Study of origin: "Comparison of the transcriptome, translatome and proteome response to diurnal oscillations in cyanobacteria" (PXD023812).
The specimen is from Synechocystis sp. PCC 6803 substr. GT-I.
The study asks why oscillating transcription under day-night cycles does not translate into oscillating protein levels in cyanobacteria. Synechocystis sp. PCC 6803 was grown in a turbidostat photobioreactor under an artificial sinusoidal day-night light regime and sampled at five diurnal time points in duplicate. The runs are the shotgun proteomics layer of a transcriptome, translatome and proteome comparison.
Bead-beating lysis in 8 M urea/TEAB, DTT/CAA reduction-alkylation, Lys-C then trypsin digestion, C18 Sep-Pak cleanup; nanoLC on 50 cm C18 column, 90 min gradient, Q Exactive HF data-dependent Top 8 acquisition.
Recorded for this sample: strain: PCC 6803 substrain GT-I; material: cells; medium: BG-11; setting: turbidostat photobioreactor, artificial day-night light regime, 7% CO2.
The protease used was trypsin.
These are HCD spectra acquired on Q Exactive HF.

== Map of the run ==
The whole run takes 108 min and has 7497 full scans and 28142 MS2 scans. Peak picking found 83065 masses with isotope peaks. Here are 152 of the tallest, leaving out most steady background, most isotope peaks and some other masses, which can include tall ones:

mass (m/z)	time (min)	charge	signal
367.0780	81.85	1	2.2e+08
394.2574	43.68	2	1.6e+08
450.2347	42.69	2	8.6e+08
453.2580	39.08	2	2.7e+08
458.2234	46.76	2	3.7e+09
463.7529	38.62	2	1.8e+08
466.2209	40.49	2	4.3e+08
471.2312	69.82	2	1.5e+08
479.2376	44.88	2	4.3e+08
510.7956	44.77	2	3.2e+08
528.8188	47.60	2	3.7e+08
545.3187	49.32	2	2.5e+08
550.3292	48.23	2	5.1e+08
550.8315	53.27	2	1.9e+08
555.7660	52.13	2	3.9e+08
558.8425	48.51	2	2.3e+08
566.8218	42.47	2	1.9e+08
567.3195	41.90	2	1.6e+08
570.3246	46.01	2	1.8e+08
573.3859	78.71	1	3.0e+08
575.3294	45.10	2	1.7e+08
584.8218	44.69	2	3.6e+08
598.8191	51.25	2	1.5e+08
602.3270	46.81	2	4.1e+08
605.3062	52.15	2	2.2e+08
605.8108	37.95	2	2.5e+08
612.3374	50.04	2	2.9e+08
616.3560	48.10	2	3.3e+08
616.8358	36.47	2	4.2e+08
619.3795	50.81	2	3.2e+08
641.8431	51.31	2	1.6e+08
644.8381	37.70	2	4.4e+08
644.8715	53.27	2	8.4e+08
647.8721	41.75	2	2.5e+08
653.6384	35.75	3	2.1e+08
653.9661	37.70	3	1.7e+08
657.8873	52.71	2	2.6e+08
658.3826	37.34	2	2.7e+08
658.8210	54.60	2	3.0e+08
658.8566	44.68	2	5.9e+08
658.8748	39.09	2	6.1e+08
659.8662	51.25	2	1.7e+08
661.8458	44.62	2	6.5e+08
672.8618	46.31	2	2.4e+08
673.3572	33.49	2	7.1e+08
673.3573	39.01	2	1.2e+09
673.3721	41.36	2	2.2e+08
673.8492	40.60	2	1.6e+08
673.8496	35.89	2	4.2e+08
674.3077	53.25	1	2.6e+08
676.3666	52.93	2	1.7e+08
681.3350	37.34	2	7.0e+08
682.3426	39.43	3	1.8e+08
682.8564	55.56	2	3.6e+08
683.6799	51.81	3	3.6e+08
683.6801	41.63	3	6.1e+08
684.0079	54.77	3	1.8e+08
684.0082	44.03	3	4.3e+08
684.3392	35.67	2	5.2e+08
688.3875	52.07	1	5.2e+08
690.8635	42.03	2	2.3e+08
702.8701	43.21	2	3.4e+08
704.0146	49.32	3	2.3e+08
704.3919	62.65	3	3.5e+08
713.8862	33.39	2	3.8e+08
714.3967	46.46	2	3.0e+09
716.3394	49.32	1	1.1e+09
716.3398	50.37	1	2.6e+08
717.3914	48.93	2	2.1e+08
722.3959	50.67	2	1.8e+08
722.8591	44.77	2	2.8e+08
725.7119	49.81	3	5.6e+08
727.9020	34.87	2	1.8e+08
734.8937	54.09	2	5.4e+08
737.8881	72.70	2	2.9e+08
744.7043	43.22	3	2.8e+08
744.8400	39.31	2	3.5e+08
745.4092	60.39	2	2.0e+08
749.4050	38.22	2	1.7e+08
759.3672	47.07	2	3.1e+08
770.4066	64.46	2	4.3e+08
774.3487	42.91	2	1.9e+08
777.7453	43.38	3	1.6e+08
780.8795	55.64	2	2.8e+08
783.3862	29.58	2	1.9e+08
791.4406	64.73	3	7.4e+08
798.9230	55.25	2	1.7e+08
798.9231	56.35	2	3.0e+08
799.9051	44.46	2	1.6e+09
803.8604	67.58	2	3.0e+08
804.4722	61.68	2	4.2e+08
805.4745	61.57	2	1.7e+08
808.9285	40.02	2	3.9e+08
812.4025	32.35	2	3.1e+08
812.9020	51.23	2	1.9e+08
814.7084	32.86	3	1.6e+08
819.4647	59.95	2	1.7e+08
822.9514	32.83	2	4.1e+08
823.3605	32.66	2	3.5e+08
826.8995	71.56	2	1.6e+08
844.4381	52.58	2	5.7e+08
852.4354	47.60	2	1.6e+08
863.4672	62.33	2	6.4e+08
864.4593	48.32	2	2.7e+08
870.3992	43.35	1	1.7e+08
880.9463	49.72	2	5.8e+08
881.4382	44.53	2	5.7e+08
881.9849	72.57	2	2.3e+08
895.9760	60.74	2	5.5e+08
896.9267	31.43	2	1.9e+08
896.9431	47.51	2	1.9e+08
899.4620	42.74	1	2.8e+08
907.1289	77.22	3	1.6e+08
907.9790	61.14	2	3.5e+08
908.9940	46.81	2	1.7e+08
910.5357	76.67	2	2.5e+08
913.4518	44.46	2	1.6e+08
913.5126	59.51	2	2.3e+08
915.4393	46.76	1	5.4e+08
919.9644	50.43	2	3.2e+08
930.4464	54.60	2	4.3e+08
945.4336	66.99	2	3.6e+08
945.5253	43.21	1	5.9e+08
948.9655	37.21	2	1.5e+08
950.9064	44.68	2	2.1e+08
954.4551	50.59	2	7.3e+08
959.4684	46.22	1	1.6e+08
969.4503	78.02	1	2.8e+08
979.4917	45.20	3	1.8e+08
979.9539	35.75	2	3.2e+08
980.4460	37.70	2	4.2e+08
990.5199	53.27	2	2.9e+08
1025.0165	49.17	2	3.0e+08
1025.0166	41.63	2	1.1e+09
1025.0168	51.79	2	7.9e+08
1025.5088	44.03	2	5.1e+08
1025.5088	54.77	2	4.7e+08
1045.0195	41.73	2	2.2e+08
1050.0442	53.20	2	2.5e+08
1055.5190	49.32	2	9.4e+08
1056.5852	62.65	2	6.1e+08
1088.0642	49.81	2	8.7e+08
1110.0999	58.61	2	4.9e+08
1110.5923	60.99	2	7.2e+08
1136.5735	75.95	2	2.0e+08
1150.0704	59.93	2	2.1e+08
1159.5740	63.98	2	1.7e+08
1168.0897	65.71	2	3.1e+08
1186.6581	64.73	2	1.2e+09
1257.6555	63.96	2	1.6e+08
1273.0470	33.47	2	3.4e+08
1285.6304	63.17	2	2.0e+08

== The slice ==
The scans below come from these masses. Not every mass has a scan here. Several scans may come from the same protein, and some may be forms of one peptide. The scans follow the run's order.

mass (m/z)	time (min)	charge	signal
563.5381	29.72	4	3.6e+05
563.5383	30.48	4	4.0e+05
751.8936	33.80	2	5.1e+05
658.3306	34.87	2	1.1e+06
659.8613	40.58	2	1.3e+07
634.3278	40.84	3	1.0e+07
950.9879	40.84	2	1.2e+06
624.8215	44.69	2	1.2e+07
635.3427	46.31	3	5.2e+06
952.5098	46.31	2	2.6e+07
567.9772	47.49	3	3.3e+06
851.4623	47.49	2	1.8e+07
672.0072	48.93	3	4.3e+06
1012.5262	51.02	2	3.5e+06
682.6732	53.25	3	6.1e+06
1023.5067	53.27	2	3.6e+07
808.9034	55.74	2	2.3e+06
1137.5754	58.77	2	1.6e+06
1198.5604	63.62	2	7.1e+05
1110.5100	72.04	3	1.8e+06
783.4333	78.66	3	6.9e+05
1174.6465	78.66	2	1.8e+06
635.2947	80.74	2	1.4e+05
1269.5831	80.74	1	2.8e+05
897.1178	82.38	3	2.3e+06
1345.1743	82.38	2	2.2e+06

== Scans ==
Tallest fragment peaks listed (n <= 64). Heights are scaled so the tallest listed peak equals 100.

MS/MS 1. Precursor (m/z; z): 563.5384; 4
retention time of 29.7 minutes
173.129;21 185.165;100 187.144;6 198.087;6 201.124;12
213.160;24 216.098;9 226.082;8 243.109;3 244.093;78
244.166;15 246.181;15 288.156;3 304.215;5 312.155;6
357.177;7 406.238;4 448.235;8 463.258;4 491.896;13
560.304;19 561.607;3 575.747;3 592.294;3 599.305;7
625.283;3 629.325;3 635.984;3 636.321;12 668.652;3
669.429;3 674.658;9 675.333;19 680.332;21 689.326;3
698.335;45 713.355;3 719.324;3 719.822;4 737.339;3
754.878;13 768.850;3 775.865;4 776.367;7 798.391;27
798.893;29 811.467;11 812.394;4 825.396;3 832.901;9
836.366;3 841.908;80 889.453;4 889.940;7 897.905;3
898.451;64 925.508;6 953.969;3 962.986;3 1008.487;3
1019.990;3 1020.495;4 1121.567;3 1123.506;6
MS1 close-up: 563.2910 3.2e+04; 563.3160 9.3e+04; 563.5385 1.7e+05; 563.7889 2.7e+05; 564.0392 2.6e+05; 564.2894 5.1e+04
Call: LVN(deam)QLSSLPDRNTHN(deam)GQEVK
Probability: 0.80
Other contenders: LVNQ(deam)LSSLPDRNTHN(deam)GQEVK, probability 0.20
Localization is not certain.
Source protein: GTP cyclohydrolase 1 (folE, Q55759)
Annotation (best match): internal LS-CO (173.129) | a2 (185.165) | internal NT-H2O (198.087) | internal LS (201.124) | b2 (213.160) | internal NT (216.098) | internal N(deam)Q (244.093) | y2 (246.181) | internal LSS (288.156) | internal N(deam)QL (357.177) | y5 (560.304) | y15(3+) (561.607) | y10(2+) (592.294) | y16(3+) (599.305) | y6 (675.333) | y18(3+) (680.332) | y12-H2O(2+) (689.326) | y12(2+) (698.335) | y19(3+) (713.355) | y13(2+) (754.878) | y14(2+) (798.391) | y14(2+) 13C (798.893) | y7 (812.394) | y15-H2O(2+) (832.901) | y15(2+) (841.908) | y16-H2O(2+) (889.453) | y16-NH3(2+) (889.940) | y16(2+) (898.451) | y17-NH3(2+) (953.969) | y18(2+) (1019.990) | y18(2+) 13C (1020.495)

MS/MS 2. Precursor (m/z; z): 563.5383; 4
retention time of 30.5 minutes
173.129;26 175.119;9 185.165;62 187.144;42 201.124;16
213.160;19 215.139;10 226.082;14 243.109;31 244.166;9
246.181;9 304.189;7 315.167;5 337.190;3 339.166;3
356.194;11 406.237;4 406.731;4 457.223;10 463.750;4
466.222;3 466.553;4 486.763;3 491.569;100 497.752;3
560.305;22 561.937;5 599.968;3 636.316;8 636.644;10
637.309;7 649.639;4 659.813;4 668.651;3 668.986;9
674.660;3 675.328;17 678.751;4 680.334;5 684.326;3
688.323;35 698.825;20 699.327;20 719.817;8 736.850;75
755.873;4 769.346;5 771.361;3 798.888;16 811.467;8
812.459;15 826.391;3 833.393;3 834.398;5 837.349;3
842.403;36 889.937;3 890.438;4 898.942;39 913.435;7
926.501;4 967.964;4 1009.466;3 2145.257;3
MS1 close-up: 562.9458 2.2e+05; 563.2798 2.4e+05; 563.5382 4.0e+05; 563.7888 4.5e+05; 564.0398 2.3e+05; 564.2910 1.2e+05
Call: LVNQLSSLPDRN(deam)THN(deam)GQEVK
Probability: 0.80
Other contenders: none of these, probability 0.20
Source protein: GTP cyclohydrolase 1 (folE, Q55759), if the peptide is right
Annotation: a2 (185.165) | b2 (213.160) | y2 (246.181) | internal NQL (356.194) | y8(2+) (457.223) | y12(3+) (466.222) | y12(3+) 13C (466.553) | y5 (560.305) | y15(3+) (561.937) | y6 (675.328) | y18(3+) (680.334) | y12(2+) (698.825) | y12(2+) 13C (699.327) | y14(2+) (798.888) | y15-H2O(2+) (833.393) | y15(2+) (842.403) | y16-H2O(2+) (889.937) | y16-NH3(2+) (890.438) | y16(2+) (898.942) | y8 (913.435)

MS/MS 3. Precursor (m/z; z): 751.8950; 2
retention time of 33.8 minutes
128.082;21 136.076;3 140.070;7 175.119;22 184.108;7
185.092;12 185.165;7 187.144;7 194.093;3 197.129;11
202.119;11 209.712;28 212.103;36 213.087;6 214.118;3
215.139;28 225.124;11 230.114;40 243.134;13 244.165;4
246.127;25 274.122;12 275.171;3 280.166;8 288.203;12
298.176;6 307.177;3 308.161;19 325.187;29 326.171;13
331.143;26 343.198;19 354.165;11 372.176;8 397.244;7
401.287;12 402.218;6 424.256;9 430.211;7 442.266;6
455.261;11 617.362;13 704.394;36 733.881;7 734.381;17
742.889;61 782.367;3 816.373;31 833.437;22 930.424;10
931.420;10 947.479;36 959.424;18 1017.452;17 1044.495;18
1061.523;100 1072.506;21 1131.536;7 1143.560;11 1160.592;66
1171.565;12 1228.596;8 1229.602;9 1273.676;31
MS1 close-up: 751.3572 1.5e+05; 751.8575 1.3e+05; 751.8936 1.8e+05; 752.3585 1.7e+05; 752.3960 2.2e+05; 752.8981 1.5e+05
Call: QTIVNNESSEIIR
Probability: 0.99
Other contenders: none
Source protein: Slr0605 protein (slr0605, P74752)
Annotation: y1 (175.119) | internal TI-CO (187.144) | internal TI-H2O (197.129) | a2 (202.119) | b2-H2O (212.103) | b2-NH3 (213.087) | internal VN (214.118) | internal TI (215.139) | internal EI-H2O (225.124) | b2 (230.114) | internal EI (243.134) | y2 (288.203) | b3-H2O (325.187) | b3-NH3 (326.171) | b3 (343.198) | y3 (401.287) | b4-H2O (424.256) | b4 (442.266) | y5 (617.362) | y6 (704.394) | parent-H2O(2+) (742.889) | b7-NH3 (782.367) | y7 (833.437) | y8 (947.479) | y9-NH3 (1044.495) | y9 (1061.523) | y10-NH3 (1143.560) | y10 (1160.592) | y11 (1273.676)

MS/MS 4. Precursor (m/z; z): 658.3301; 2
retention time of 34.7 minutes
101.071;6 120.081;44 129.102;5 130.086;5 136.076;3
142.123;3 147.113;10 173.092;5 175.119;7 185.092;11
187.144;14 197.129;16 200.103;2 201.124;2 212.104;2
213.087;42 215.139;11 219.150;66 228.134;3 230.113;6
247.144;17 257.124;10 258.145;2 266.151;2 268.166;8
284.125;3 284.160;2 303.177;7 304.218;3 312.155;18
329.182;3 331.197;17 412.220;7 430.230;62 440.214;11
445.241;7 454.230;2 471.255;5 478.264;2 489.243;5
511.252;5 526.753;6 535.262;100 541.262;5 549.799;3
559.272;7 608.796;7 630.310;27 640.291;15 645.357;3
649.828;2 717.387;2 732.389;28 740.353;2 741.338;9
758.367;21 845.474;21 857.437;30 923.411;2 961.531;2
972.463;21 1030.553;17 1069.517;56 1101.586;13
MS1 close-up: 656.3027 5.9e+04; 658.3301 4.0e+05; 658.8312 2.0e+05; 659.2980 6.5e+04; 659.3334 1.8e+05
Call: VFPDVQAEPGEK
Probability: 0.99
Other contenders: none
Source protein: Sll0783 protein (sll0783, Q55950)
Annotation: Imm-Q (101.071) | Imm-F (120.081) | y1-H2O (129.102) | y1-NH3 (130.086) | y1 (147.113) | internal PD-CO (185.092) | internal QA (200.103) | internal PD (213.087) | a2 (219.150) | internal VQ (228.134) | b2 (247.144) | y2-H2O (258.145) | internal EPG (284.125) | internal PDV (312.155) | y4-H2O (412.220) | y4 (430.230) | internal PDVQ (440.214) | internal PDVQA (511.252) | y10-NH3(2+) (526.753) | y10(2+) (535.262) | y5-H2O (541.262) | y5 (559.272) | y11(2+) (608.796) | y6 (630.310) | internal PDVQAE (640.291) | y7-NH3 (741.338) | y7 (758.367) | y8 (857.437) | y9 (972.463) | y10 (1069.517)

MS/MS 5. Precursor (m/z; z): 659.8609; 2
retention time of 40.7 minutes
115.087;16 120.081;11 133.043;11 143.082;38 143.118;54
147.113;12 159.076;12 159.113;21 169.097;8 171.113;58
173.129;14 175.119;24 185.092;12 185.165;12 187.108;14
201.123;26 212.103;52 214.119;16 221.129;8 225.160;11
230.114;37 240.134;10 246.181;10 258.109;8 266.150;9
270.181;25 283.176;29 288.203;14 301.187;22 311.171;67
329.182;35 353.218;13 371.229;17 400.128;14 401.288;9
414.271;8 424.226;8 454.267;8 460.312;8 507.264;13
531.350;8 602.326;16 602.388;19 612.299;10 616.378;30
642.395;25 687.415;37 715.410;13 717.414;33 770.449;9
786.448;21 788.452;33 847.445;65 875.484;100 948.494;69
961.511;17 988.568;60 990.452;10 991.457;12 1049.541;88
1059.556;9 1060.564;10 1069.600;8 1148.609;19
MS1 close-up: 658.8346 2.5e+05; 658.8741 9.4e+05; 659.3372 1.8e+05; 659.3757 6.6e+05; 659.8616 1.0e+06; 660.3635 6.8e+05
Call: GIVTTC(cam)ASQILR
Probability: 0.99
Other contenders: none
Source protein: Glutamyl-tRNA(Gln) amidotransferase subunit A (gatA, P73558)
Annotation: Imm-C(cam) (133.043) | a2 (143.118) | b2 (171.113) | y1 (175.119) | b3 (270.181) | y2 (288.203) | internal SQI-H2O (311.171) | internal SQI (329.182) | b4-H2O (353.218) | b4 (371.229) | y3 (401.288) | y7(2+) (424.226) | b5-H2O (454.267) | y5 (616.378) | y6 (687.415) | y7 (847.445) | y8 (948.494) | y9 (1049.541) | y10 (1148.609)

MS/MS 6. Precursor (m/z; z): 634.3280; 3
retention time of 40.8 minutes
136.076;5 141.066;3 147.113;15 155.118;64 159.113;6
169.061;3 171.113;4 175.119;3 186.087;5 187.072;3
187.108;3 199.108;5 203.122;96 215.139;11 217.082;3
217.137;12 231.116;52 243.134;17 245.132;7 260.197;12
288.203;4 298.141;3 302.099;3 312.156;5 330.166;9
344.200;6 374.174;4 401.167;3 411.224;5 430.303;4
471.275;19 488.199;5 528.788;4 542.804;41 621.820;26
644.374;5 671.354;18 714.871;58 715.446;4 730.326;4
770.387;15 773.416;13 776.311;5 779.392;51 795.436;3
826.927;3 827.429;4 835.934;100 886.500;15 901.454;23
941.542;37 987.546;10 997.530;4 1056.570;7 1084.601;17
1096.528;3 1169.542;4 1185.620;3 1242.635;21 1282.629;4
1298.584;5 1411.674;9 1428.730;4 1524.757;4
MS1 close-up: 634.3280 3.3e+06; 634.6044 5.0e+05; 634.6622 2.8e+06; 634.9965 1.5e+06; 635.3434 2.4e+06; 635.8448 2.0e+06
Call: VMLESVGEDPEREGLLK
Probability: 0.99
Other contenders: none
Source protein: GTP cyclohydrolase 1 (folE, Q55759)
Annotation: y1 (147.113) | internal SV-CO (159.113) | internal GE-H2O (169.061) | internal GL (171.113) | internal GE (187.072) | internal SV (187.108) | a2 (203.122) | internal LE-CO (215.139) | internal ES (217.082) | internal ML-CO (217.137) | b2 (231.116) | internal LE (243.134) | internal ML (245.132) | y2 (260.197) | internal GED (302.099) | internal LES-H2O (312.156) | internal LES (330.166) | b3 (344.200) | internal MLE (374.174) | internal VGED (401.167) | y4 (430.303) | y8(2+) (471.275) | y9(2+) (528.788) | y11(2+) (621.820) | y12(2+) (671.354) | y13(2+) (714.871) | y6 (715.446) | y14-H2O(2+) (770.387) | y14(2+) (779.392) | y15-H2O(2+) (826.927) | y15-H2O(2+) 13C (827.429) | y15(2+) (835.934) | y16(2+) (901.454) | y8 (941.542) | y9 (1056.570) | y10 (1185.620) | y11 (1242.635) | y13 (1428.730)

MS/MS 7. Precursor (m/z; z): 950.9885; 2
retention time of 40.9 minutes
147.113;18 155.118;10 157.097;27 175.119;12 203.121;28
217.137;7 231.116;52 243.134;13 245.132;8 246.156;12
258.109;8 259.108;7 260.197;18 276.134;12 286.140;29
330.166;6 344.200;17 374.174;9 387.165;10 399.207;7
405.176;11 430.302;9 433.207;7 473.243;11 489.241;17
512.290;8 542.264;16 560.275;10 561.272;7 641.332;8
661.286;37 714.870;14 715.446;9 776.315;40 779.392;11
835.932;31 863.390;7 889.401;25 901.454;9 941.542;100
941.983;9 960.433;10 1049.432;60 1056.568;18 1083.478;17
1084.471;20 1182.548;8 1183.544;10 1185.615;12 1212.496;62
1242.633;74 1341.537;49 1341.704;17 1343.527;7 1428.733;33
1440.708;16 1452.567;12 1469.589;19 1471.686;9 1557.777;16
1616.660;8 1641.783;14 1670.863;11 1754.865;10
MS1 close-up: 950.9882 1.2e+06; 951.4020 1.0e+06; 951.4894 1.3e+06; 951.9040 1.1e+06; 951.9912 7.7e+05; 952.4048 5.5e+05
The same neutral mass as scan 6, in a different charge state and at about the same time. Shared peaks include scan 6's y9, y10, y11, y13, y13(2+), y14(2+), y15(2+) and y16(2+).
Call: VMLESVGEDPEREGLLK
Probability: 0.99
Other contenders: none
Source protein: GTP cyclohydrolase 1 (folE, Q55759)
Annotation: y1 (147.113) | a2 (203.121) | internal ML-CO (217.137) | b2 (231.116) | internal LE (243.134) | internal ML (245.132) | y2 (260.197) | internal LES (330.166) | b3 (344.200) | internal MLE (374.174) | y4 (430.302) | b4 (473.243) | b5-H2O (542.264) | b5 (560.275) | b6-H2O (641.332) | y13(2+) (714.870) | y6 (715.446) | y14(2+) (779.392) | y15(2+) (835.932) | y16(2+) (901.454) | y8 (941.542) | parent-H2O(2+) (941.983) | b9 (960.433) | y9 (1056.568) | y10 (1185.615) | y11 (1242.633) | y12 (1341.704) | y13 (1428.733) | b13 (1471.686) | y14 (1557.777) | b15 (1641.783) | y15 (1670.863) | b16 (1754.865)
Probable second peptide in the scan: GVEFQEYC(cam)IDGDNEAR (2+, m/z 951.40): b2 (157.097) | y1 (175.119) | y2 (246.156) | b3 (286.140) | b4 (433.207) | y4 (489.241) | y6 (661.286) | y7 (776.315) | y8 (889.401) | y9 (1049.432) | y10 (1212.496) | y11 (1341.537) | y12 (1469.589) | y13 (1616.660)

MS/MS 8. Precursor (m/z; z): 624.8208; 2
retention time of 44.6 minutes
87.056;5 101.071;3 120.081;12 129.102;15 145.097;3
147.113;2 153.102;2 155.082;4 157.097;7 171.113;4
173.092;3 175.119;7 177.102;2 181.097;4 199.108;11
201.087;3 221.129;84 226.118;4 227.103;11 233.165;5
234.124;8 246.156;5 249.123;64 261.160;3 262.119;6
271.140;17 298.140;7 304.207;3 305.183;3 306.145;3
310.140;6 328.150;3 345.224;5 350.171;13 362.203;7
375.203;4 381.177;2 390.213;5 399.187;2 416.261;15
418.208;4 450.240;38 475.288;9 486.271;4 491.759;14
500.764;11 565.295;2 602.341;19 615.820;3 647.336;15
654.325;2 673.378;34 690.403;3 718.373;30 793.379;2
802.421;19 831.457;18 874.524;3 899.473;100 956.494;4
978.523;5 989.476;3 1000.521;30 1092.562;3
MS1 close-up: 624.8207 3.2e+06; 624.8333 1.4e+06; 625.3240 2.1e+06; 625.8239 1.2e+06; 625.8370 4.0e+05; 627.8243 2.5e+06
Call: TFTPEAWAVAR
Probability: 0.99
Other contenders: none
Source protein: Uncharacterized protein ssr3122 (ssr3122, P73055)
Annotation: Imm-F (120.081) | internal AV (171.113) | internal EA-CO (173.092) | y1 (175.119) | internal TP-H2O (181.097) | internal TP (199.108) | internal EA (201.087) | a2 (221.129) | internal PE (227.103) | y2 (246.156) | b2 (249.123) | internal PEA (298.140) | internal TPE-H2O (310.140) | internal TPE (328.150) | y3 (345.224) | b3 (350.171) | internal TPEA (399.187) | y4 (416.261) | y8(2+) (450.240) | y9-H2O(2+) (491.759) | y9(2+) (500.764) | y10-H2O(2+) (565.295) | y5 (602.341) | parent-H2O(2+) (615.820) | internal PEAWAV (654.325) | y6 (673.378) | y7 (802.421) | y8 (899.473) | y9 (1000.521)

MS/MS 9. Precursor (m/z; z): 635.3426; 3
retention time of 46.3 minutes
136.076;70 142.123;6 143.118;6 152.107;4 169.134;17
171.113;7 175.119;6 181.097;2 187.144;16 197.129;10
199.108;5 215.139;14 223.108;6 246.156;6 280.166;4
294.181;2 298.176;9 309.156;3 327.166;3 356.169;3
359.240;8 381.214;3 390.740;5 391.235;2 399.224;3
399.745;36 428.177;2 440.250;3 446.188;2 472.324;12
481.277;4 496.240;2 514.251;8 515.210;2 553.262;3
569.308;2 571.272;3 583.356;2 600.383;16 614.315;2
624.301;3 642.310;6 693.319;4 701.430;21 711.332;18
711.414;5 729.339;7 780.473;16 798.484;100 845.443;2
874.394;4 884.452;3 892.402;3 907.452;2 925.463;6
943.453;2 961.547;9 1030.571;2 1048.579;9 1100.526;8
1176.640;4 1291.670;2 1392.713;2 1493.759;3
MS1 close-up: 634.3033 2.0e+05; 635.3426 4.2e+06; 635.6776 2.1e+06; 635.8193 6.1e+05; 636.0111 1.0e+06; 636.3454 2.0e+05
Call: LTPVTTDGASYPTQLIAR
Probability: 0.99
Other contenders: none
Source protein: Sll0172 protein (sll0172, Q55558)
Annotation: Imm-Y (136.076) | internal TP-CO (171.113) | y1 (175.119) | internal TP-H2O (181.097) | a2 (187.144) | b2-H2O (197.129) | internal TP (199.108) | b2 (215.139) | y2 (246.156) | internal TPV-H2O (280.166) | b3-H2O (294.181) | internal TPV (298.176) | internal PTQ-H2O (309.156) | internal PTQ (327.166) | y3 (359.240) | y7-H2O(2+) (390.740) | y7-NH3(2+) (391.235) | internal TPVT (399.224) | y7(2+) (399.745) | internal PTQL (440.250) | y4 (472.324) | y8(2+) (481.277) | internal PVTTD (514.251) | internal PVTTDG (571.272) | y5-NH3 (583.356) | y5 (600.383) | y6 (701.430) | y7-H2O (780.473) | y7 (798.484) | y16(2+) (845.443) | b10-H2O (925.463) | y8 (961.547) | y9-H2O (1030.571) | y9 (1048.579) | y11 (1176.640) | y12 (1291.670) | y13 (1392.713) | y14 (1493.759)

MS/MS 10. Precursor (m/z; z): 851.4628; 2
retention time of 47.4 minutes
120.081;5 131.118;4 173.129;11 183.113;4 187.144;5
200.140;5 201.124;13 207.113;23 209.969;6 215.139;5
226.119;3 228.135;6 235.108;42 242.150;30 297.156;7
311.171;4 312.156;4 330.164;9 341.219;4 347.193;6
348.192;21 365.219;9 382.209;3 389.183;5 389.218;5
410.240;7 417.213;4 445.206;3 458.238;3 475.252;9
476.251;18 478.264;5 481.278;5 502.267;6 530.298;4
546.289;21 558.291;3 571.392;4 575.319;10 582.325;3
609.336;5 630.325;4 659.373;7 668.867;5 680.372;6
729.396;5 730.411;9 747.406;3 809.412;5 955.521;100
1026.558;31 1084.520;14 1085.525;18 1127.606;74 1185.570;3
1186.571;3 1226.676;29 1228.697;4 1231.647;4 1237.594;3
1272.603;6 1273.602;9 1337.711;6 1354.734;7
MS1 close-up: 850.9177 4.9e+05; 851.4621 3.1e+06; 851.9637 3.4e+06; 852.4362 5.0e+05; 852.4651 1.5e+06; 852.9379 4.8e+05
Call: SFLQVTAPQAIAQAEK
Probability: 0.99
Other contenders: none
Source protein: Glutamyl-tRNA(Gln) amidotransferase subunit A (gatA, P73558)
Annotation: Imm-F (120.081) | internal VT-CO (173.129) | internal VT-H2O (183.113) | internal QV-CO (200.140) | internal VT (201.124) | a2 (207.113) | internal PQ (226.119) | internal QV (228.135) | b2 (235.108) | internal LQ (242.150) | internal APQ (297.156) | y3-NH3 (330.164) | internal LQV (341.219) | y3 (347.193) | b3 (348.192) | internal FLQ (389.218) | internal PQAI (410.240) | b4-H2O (458.238) | y4 (475.252) | b4 (476.251) | y9(2+) (478.264) | internal PQAIA (481.278) | y5 (546.289) | b5-NH3 (558.291) | b5 (575.319) | internal PQAIAQ (609.336) | y6 (659.373) | y13-H2O(2+) (668.867) | b7-H2O (729.396) | y7 (730.411) | b7 (747.406) | y9 (955.521) | y10 (1026.558) | y11 (1127.606) | y12 (1226.676) | b13-H2O (1337.711) | y13 (1354.734)

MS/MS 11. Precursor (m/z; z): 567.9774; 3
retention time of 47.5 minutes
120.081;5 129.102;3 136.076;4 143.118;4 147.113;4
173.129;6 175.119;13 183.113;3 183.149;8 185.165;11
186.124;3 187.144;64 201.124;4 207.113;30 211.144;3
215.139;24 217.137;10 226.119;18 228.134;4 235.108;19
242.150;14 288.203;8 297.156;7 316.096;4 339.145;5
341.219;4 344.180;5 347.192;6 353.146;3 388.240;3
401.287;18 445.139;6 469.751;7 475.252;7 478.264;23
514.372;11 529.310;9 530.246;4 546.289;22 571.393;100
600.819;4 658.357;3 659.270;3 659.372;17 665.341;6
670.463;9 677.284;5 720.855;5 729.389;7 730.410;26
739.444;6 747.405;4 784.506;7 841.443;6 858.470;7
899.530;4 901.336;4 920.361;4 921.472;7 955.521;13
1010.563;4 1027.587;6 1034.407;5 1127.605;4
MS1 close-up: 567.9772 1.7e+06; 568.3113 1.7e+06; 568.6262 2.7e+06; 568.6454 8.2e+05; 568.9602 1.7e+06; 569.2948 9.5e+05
The same neutral mass as scan 10, at another charge and at about the same time. Shared peaks include that scan's y3, y4, y5, y6, y7, y9, y9(2+) and y11.
Call: SFLQVTAPQAIAQAEK
Probability: 0.99
Other contenders: none
Source protein: Glutamyl-tRNA(Gln) amidotransferase subunit A (gatA, P73558)
Annotation: Imm-F (120.081) | y1-H2O (129.102) | y1 (147.113) | a2 (207.113) | b2 (235.108) | internal APQ (297.156) | internal LQV (341.219) | y3 (347.192) | y9-NH3(2+) (469.751) | y4 (475.252) | y9(2+) (478.264) | y5 (546.289) | b6-H2O (658.357) | y6 (659.372) | b7-H2O (729.389) | y7 (730.410) | b7 (747.405) | y8-NH3 (841.443) | y8 (858.470) | y9 (955.521) | y11 (1127.605)
Probable second peptide in the scan: TLEEGM(ox)AGDNVGLLLR (3+, m/z 568.63): y1 (175.119) | b2 (215.139) | y2 (288.203) | b3 (344.180) | y3 (401.287) | y4 (514.372) | b5 (530.246) | y5 (571.393) | y6 (670.463) | b6 (677.284) | y7 (784.506) | y8 (899.530) | b9 (920.361) | y10 (1027.587) | b10 (1034.407)

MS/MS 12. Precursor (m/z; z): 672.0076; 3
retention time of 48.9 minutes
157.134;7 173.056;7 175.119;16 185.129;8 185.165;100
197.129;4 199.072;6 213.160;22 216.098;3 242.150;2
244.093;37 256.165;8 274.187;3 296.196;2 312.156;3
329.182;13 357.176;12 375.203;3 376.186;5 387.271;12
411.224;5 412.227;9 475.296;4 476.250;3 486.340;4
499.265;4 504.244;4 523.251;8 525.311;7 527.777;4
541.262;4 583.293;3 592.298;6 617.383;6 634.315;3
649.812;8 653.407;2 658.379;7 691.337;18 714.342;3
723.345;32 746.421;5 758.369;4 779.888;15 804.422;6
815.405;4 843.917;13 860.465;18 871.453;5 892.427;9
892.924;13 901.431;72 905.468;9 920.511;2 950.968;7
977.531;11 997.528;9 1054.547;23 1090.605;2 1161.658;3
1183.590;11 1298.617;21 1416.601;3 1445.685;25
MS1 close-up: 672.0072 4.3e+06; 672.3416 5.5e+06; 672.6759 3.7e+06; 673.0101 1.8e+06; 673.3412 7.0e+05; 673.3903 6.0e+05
Call: LVN(deam)GAIFDEGHNEMVLVR
Probability: 0.99
Other contenders: none
Source protein: GTP cyclohydrolase 1 (folE, Q55759)
Annotation: internal AI-CO (157.134) | internal N(deam)G (173.056) | y1 (175.119) | internal AI (185.129) | a2 (185.165) | b2 (213.160) | internal NE-CO (216.098) | internal GAI (242.150) | internal NE (244.093) | y2 (274.187) | internal N(deam)GAI (357.176) | internal IFD (376.186) | y3 (387.271) | y4 (486.340) | y8(2+) (499.265) | y9(2+) (527.777) | y10-H2O(2+) (583.293) | y10(2+) (592.298) | y5 (617.383) | y17(3+) (634.315) | y11(2+) (649.812) | y12-H2O(2+) (714.342) | y12(2+) (723.345) | y6 (746.421) | y13(2+) (779.888) | y14(2+) (815.405) | y15(2+) (843.917) | y7 (860.465) | y16-H2O(2+) (892.427) | y16-NH3(2+) (892.924) | y16(2+) (901.431) | y17(2+) (950.968) | y8 (997.528) | y9 (1054.547) | y10 (1183.590) | y11 (1298.617) | y12 (1445.685)

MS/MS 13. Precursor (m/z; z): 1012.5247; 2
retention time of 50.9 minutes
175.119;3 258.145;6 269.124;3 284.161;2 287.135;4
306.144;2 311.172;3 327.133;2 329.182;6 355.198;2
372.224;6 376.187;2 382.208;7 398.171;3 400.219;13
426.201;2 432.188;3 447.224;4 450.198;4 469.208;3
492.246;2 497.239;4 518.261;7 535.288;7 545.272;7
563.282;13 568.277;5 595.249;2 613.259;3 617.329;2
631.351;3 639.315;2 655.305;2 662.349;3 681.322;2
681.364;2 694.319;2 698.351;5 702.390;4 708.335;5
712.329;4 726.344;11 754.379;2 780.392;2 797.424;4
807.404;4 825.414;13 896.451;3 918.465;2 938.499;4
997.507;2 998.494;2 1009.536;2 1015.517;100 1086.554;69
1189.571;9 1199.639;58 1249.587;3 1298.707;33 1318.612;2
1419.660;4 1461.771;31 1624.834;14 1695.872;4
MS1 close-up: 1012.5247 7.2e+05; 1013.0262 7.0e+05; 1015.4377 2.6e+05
Call: SGIAAYYVIAPSEASANLAR
Probability: 0.99
Other contenders: none
Source protein: Glutamyl-tRNA(Gln) amidotransferase subunit A (gatA, P73558)
Annotation: y1 (175.119) | b3 (258.145) | internal AAY (306.144) | b4-H2O (311.172) | internal YY (327.133) | b4 (329.182) | a5 (372.224) | b5-H2O (382.208) | internal AYY (398.171) | b5 (400.219) | internal YYV (426.201) | internal AAYY (469.208) | internal AYYV (497.239) | a6 (535.288) | b6-H2O (545.272) | b6 (563.282) | y6 (631.351) | a7 (698.351) | y7 (702.390) | b7-H2O (708.335) | b7 (726.344) | a8 (797.424) | b8-H2O (807.404) | b8 (825.414) | y9 (918.465) | b9 (938.499) | y10-H2O (997.507) | y10-NH3 (998.494) | b10 (1009.536) | y10 (1015.517) | y11 (1086.554) | y12 (1199.639) | y13 (1298.707) | y14 (1461.771) | y15 (1624.834) | y16 (1695.872)

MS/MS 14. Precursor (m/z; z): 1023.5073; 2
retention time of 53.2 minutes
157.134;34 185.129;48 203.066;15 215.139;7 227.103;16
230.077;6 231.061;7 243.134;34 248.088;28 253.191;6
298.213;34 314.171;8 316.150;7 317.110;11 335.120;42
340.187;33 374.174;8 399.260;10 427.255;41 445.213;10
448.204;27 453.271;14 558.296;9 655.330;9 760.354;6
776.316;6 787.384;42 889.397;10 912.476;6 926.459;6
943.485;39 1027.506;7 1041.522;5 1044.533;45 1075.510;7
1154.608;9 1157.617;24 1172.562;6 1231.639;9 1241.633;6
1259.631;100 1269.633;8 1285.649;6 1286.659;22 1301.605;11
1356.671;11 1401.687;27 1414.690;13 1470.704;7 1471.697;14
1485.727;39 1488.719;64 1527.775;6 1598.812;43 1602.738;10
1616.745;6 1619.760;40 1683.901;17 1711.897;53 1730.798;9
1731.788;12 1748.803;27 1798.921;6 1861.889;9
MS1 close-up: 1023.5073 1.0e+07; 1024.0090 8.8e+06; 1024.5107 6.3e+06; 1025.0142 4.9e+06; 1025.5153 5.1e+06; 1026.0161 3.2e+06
Call: AIIEMSDELTRPEIISDN
Probability: 0.99
Other contenders: none
Source protein: DNA-directed RNA polymerase subunit omega (rpoZ, P74352)
Annotation: a2 (157.134) | b2 (185.129) | internal SD (203.066) | internal LT (215.139) | internal PE (227.103) | y2-H2O (230.077) | y2-NH3 (231.061) | internal IE (243.134) | y2 (248.088) | b3 (298.213) | internal ISD (316.150) | y3-H2O (317.110) | y3 (335.120) | internal PEI (340.187) | internal IEM (374.174) | a4 (399.260) | b4 (427.255) | y4 (448.204) | internal PEII (453.271) | b5 (558.296) | internal PEIISD (655.330) | b7 (760.354) | y7 (787.384) | b8 (889.397) | y8-NH3 (926.459) | y8 (943.485) | y9-NH3 (1027.506) | y9 (1044.533) | y10 (1157.617) | a11 (1231.639) | b11 (1259.631) | y11-NH3 (1269.633) | y11 (1286.659) | y12 (1401.687) | y13-H2O (1470.704) | y13-NH3 (1471.697) | b13 (1485.727) | y13 (1488.719) | b14 (1598.812) | y14-NH3 (1602.738) | y14 (1619.760) | a15 (1683.901) | b15 (1711.897) | y15-H2O (1730.798) | y15-NH3 (1731.788) | y15 (1748.803) | b16 (1798.921) | y16 (1861.889)

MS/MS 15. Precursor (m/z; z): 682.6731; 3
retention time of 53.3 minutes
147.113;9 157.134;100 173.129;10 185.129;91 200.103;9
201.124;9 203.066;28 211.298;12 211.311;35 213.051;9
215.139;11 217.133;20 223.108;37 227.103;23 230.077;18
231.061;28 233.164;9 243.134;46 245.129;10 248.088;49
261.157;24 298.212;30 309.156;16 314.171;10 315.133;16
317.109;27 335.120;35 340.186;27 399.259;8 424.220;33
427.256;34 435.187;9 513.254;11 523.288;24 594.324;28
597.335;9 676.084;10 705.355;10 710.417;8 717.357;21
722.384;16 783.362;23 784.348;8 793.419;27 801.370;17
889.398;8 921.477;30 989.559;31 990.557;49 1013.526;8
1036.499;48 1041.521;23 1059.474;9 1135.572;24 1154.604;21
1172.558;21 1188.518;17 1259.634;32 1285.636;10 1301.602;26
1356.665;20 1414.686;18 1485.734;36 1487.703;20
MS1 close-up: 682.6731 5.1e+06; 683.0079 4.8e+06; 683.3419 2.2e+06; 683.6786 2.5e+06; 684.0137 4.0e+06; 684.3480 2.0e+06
The same neutral mass as scan 14, in a different charge state and at about the same time. The peaks in common include scan 14's b2, b3, b4, b8, b11, b13, y2 and y3.
Call: AIIEMSDELTRPEIISDN
Probability: 0.99
Other contenders: none
Source protein: DNA-directed RNA polymerase subunit omega (rpoZ, P74352)
Annotation: a2 (157.134) | b2 (185.129) | y2-H2O (230.077) | y2-NH3 (231.061) | y2 (248.088) | b3 (298.212) | y3-H2O (317.109) | y3 (335.120) | internal PEI (340.186) | a4 (399.259) | b4 (427.256) | b8 (889.398) | b11 (1259.634) | b13 (1485.734)

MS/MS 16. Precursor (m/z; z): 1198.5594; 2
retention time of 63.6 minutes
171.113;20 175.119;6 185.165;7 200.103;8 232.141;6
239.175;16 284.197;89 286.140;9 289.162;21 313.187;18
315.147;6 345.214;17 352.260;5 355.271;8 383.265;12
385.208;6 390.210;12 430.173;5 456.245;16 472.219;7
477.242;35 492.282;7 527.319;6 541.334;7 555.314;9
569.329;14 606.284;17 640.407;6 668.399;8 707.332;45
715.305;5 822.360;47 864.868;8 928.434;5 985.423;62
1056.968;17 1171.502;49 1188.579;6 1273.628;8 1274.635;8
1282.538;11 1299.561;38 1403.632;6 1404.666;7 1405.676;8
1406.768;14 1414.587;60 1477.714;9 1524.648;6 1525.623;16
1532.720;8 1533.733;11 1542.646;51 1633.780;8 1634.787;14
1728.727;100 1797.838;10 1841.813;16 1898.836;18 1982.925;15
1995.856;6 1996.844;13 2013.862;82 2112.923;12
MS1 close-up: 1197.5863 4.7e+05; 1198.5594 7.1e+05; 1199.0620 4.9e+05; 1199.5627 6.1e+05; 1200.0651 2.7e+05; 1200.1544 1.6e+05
Call: GLLVN(deam)GIWQDQWYDTESTGGR
Probability: 0.99
Other contenders: none
Source protein: Slr0605 protein (slr0605, P74752)
Annotation: b2 (171.113) | y1 (175.119) | y2 (232.141) | b3 (284.197) | internal N(deam)GI (286.140) | y3 (289.162) | internal WQ (315.147) | a4 (355.271) | b4 (383.265) | internal LVN(deam)G (385.208) | y4 (390.210) | internal WQD (430.173) | internal N(deam)GIW (472.219) | y5 (477.242) | a6 (527.319) | b6 (555.314) | y6 (606.284) | a7 (640.407) | b7 (668.399) | y7 (707.332) | y8 (822.360) | y14(2+) (864.868) | y9 (985.423) | y18(2+) (1056.968) | y10 (1171.502) | y11-NH3 (1282.538) | y11 (1299.561) | y12 (1414.587) | y13-H2O (1524.648) | y13-NH3 (1525.623) | y13 (1542.646) | y14 (1728.727) | y15 (1841.813) | y16 (1898.836) | y17-H2O (1995.856) | y17-NH3 (1996.844) | y17 (2013.862) | y18 (2112.923)

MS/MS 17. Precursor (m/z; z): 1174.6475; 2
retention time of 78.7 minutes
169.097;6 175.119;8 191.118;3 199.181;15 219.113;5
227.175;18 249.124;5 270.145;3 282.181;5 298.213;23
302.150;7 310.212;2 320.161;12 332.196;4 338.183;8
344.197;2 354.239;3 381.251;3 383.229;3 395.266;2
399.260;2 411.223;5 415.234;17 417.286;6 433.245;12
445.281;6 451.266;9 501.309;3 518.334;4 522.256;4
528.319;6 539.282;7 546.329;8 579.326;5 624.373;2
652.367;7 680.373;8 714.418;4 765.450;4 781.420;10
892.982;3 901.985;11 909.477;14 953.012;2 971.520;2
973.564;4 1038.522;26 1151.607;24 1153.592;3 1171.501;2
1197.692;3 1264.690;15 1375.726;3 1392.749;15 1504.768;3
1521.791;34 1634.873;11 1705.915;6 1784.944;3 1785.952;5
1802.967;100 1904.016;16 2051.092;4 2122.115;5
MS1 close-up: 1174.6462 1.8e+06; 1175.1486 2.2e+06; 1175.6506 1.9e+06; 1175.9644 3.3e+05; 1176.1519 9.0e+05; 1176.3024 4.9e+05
Call: IIAFTPAIEQLIEQTTQLYR
Probability: 0.99
Other contenders: none
Source protein: Slr0023 protein (slr0023, Q55441)
Annotation: internal PA (169.097) | y1 (175.119) | internal AF-CO (191.118) | a2 (199.181) | internal AF (219.113) | b2 (227.175) | internal FT (249.124) | internal TPA (270.145) | internal PAI (282.181) | b3 (298.213) | internal AFT-H2O (302.150) | internal AFT (320.161) | internal IAF (332.196) | y2 (338.183) | internal TPAI (383.229) | internal PAIE (411.223) | a4 (417.286) | internal IAFT (433.245) | b4 (445.281) | y3 (451.266) | a5 (518.334) | b5-H2O (528.319) | internal PAIEQ (539.282) | b5 (546.329) | y4 (579.326) | internal PAIEQL (652.367) | y5 (680.373) | b7 (714.418) | y6 (781.420) | y15-H2O(2+) (892.982) | y15(2+) (901.985) | y7 (909.477) | y8 (1038.522) | y9 (1151.607) | b11 (1197.692) | y10 (1264.690) | y11-NH3 (1375.726) | y11 (1392.749) | y12-NH3 (1504.768) | y12 (1521.791) | y13 (1634.873) | y14 (1705.915) | y15-H2O (1784.944) | y15-NH3 (1785.952) | y15 (1802.967) | y16 (1904.016) | y17 (2051.092) | y18 (2122.115)

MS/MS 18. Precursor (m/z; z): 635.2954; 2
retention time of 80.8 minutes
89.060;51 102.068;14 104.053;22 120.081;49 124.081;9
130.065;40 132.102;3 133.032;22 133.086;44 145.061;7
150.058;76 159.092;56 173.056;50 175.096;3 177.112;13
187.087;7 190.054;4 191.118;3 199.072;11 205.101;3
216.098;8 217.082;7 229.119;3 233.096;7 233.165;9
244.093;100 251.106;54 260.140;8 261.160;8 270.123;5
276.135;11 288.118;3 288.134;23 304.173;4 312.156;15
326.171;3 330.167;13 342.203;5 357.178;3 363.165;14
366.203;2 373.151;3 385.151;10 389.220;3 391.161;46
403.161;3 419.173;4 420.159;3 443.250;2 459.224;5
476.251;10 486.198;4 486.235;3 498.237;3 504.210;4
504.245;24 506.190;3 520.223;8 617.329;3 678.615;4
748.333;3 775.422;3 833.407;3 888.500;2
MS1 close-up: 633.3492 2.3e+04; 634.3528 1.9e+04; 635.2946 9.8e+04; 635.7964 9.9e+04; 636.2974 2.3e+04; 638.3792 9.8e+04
Call: DGAFILDTWTM
Probability: 0.99
Other contenders: none
Source protein: Sll0783 protein (sll0783, Q55950)
Annotation: Imm-M (104.053) | Imm-F (120.081) | a2 (145.061) | y1 (150.058) | Imm-W (159.092) | b2 (173.056) | internal DT-H2O (199.072) | a3 (216.098) | internal DT (217.082) | internal LD (229.119) | y2-H2O (233.096) | internal FI-CO (233.165) | b3 (244.093) | y2 (251.106) | internal TW-CO (260.140) | internal FI (261.160) | internal TW-H2O (270.123) | internal GAF (276.135) | internal TW (288.134) | internal LDT-H2O (312.156) | internal LDT (330.167) | internal ILD (342.203) | a4 (363.165) | b4-H2O (373.151) | internal DTW-H2O (385.151) | internal GAFI (389.220) | b4 (391.161) | internal DTW (403.161) | y3-H2O (419.173) | internal ILDT (443.250) | a5 (476.251) | b5-H2O (486.235) | internal DTWT (504.210) | b5 (504.245) | y4-H2O (520.223) | b6 (617.329) | y6-H2O (748.333) | b8 (833.407)

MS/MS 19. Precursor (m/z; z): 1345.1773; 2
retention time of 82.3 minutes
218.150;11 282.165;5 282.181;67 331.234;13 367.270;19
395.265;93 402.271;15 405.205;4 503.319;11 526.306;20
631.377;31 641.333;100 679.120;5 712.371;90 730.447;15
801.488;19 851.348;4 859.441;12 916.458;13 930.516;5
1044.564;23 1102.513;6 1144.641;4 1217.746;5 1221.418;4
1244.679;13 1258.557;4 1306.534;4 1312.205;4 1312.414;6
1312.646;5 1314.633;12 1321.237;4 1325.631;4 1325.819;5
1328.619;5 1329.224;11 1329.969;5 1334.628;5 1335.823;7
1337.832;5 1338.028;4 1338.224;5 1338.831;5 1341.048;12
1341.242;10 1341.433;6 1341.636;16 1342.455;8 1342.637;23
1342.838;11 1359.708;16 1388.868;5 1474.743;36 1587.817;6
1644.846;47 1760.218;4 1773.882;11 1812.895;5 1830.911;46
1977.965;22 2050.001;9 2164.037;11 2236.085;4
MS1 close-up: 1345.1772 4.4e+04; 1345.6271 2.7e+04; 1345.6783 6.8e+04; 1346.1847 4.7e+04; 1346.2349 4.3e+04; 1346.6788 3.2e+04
Call: (+26)-VGVIMDAFGEGLDDTVNEAVQTAIAK
Probability: 0.90
Other contenders: none
Source protein: Glutamyl-tRNA(Gln) amidotransferase subunit A (gatA, P73558)
Annotation: y2 (218.150) | b3 (282.181) | y3 (331.234) | a4 (367.270) | b4 (395.265) | y4 (402.271) | y5 (503.319) | b5 (526.306) | y6 (631.377) | b6 (641.333) | b7 (712.371) | y7 (730.447) | y8 (801.488) | b8 (859.441) | b9 (916.458) | y9 (930.516) | y10 (1044.564) | b11 (1102.513) | y12 (1244.679) | y13 (1359.708) | y14 (1474.743) | y15 (1587.817) | y16 (1644.846) | y17 (1773.882) | y18-H2O (1812.895) | y18 (1830.911) | y19 (1977.965) | y21 (2164.037)

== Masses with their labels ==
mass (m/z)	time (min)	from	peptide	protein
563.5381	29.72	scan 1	LVN(deam)QLSSLPDRNTHN(deam)GQEVK (site uncertain)	folE
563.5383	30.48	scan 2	LVNQLSSLPDRN(deam)THN(deam)GQEVK (uncertain)	folE, if the peptide is right
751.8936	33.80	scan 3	QTIVNNESSEIIR	Slr0605 protein (P74752)
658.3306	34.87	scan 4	VFPDVQAEPGEK	Sll0783 protein (Q55950)
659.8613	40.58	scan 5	GIVTTC(cam)ASQILR	gatA
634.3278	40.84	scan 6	VMLESVGEDPEREGLLK	folE
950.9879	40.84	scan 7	VMLESVGEDPEREGLLK	folE
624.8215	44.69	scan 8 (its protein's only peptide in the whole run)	TFTPEAWAVAR	ssr3122 (rests on one peptide)
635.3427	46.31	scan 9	LTPVTTDGASYPTQLIAR	Sll0172 protein (Q55558)
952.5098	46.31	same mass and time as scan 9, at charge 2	LTPVTTDGASYPTQLIAR	Sll0172 protein (Q55558)
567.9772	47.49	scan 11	SFLQVTAPQAIAQAEK	gatA
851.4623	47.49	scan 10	SFLQVTAPQAIAQAEK	gatA
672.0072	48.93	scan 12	LVN(deam)GAIFDEGHNEMVLVR	folE
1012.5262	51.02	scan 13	SGIAAYYVIAPSEASANLAR	gatA
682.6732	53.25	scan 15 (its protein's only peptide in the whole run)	AIIEMSDELTRPEIISDN	rpoZ (rests on one peptide)
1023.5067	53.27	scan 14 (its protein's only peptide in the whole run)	AIIEMSDELTRPEIISDN	rpoZ (rests on one peptide)
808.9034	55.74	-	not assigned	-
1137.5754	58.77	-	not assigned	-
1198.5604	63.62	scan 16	GLLVN(deam)GIWQDQWYDTESTGGR	Slr0605 protein (P74752)
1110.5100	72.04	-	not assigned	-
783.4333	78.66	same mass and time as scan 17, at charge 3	IIAFTPAIEQLIEQTTQLYR	Slr0023 protein (Q55441)
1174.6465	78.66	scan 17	IIAFTPAIEQLIEQTTQLYR	Slr0023 protein (Q55441)
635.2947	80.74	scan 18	DGAFILDTWTM	Sll0783 protein (Q55950)
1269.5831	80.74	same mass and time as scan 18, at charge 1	DGAFILDTWTM	Sll0783 protein (Q55950)
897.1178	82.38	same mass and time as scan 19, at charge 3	(+26)-VGVIMDAFGEGLDDTVNEAVQTAIAK	gatA
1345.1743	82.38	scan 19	(+26)-VGVIMDAFGEGLDDTVNEAVQTAIAK	gatA

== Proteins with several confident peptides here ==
- Scans 1, 6, 7 and 12: 3 peptides of GTP cyclohydrolase 1 (folE, Q55759). These scans cover residues 18-37, 56-72 and 95-112 of its 234 residues. Scan 2 may belong here too.
- Scans 3 and 16: 2 peptides of Slr0605 protein (slr0605, P74752). These scans cover residues 2-22 and 141-153 of its 319 residues.
- Scans 4 and 18: 2 peptides of Sll0783 protein (sll0783, Q55950). These scans cover residues 22-33 and 150-160 of its 160 residues.
- Scans 5, 10, 11, 13 and 19: 4 peptides of Glutamyl-tRNA(Gln) amidotransferase subunit A (gatA, P73558). These scans cover residues 38-53, 82-93, 257-282 and 300-319 of its 483 residues.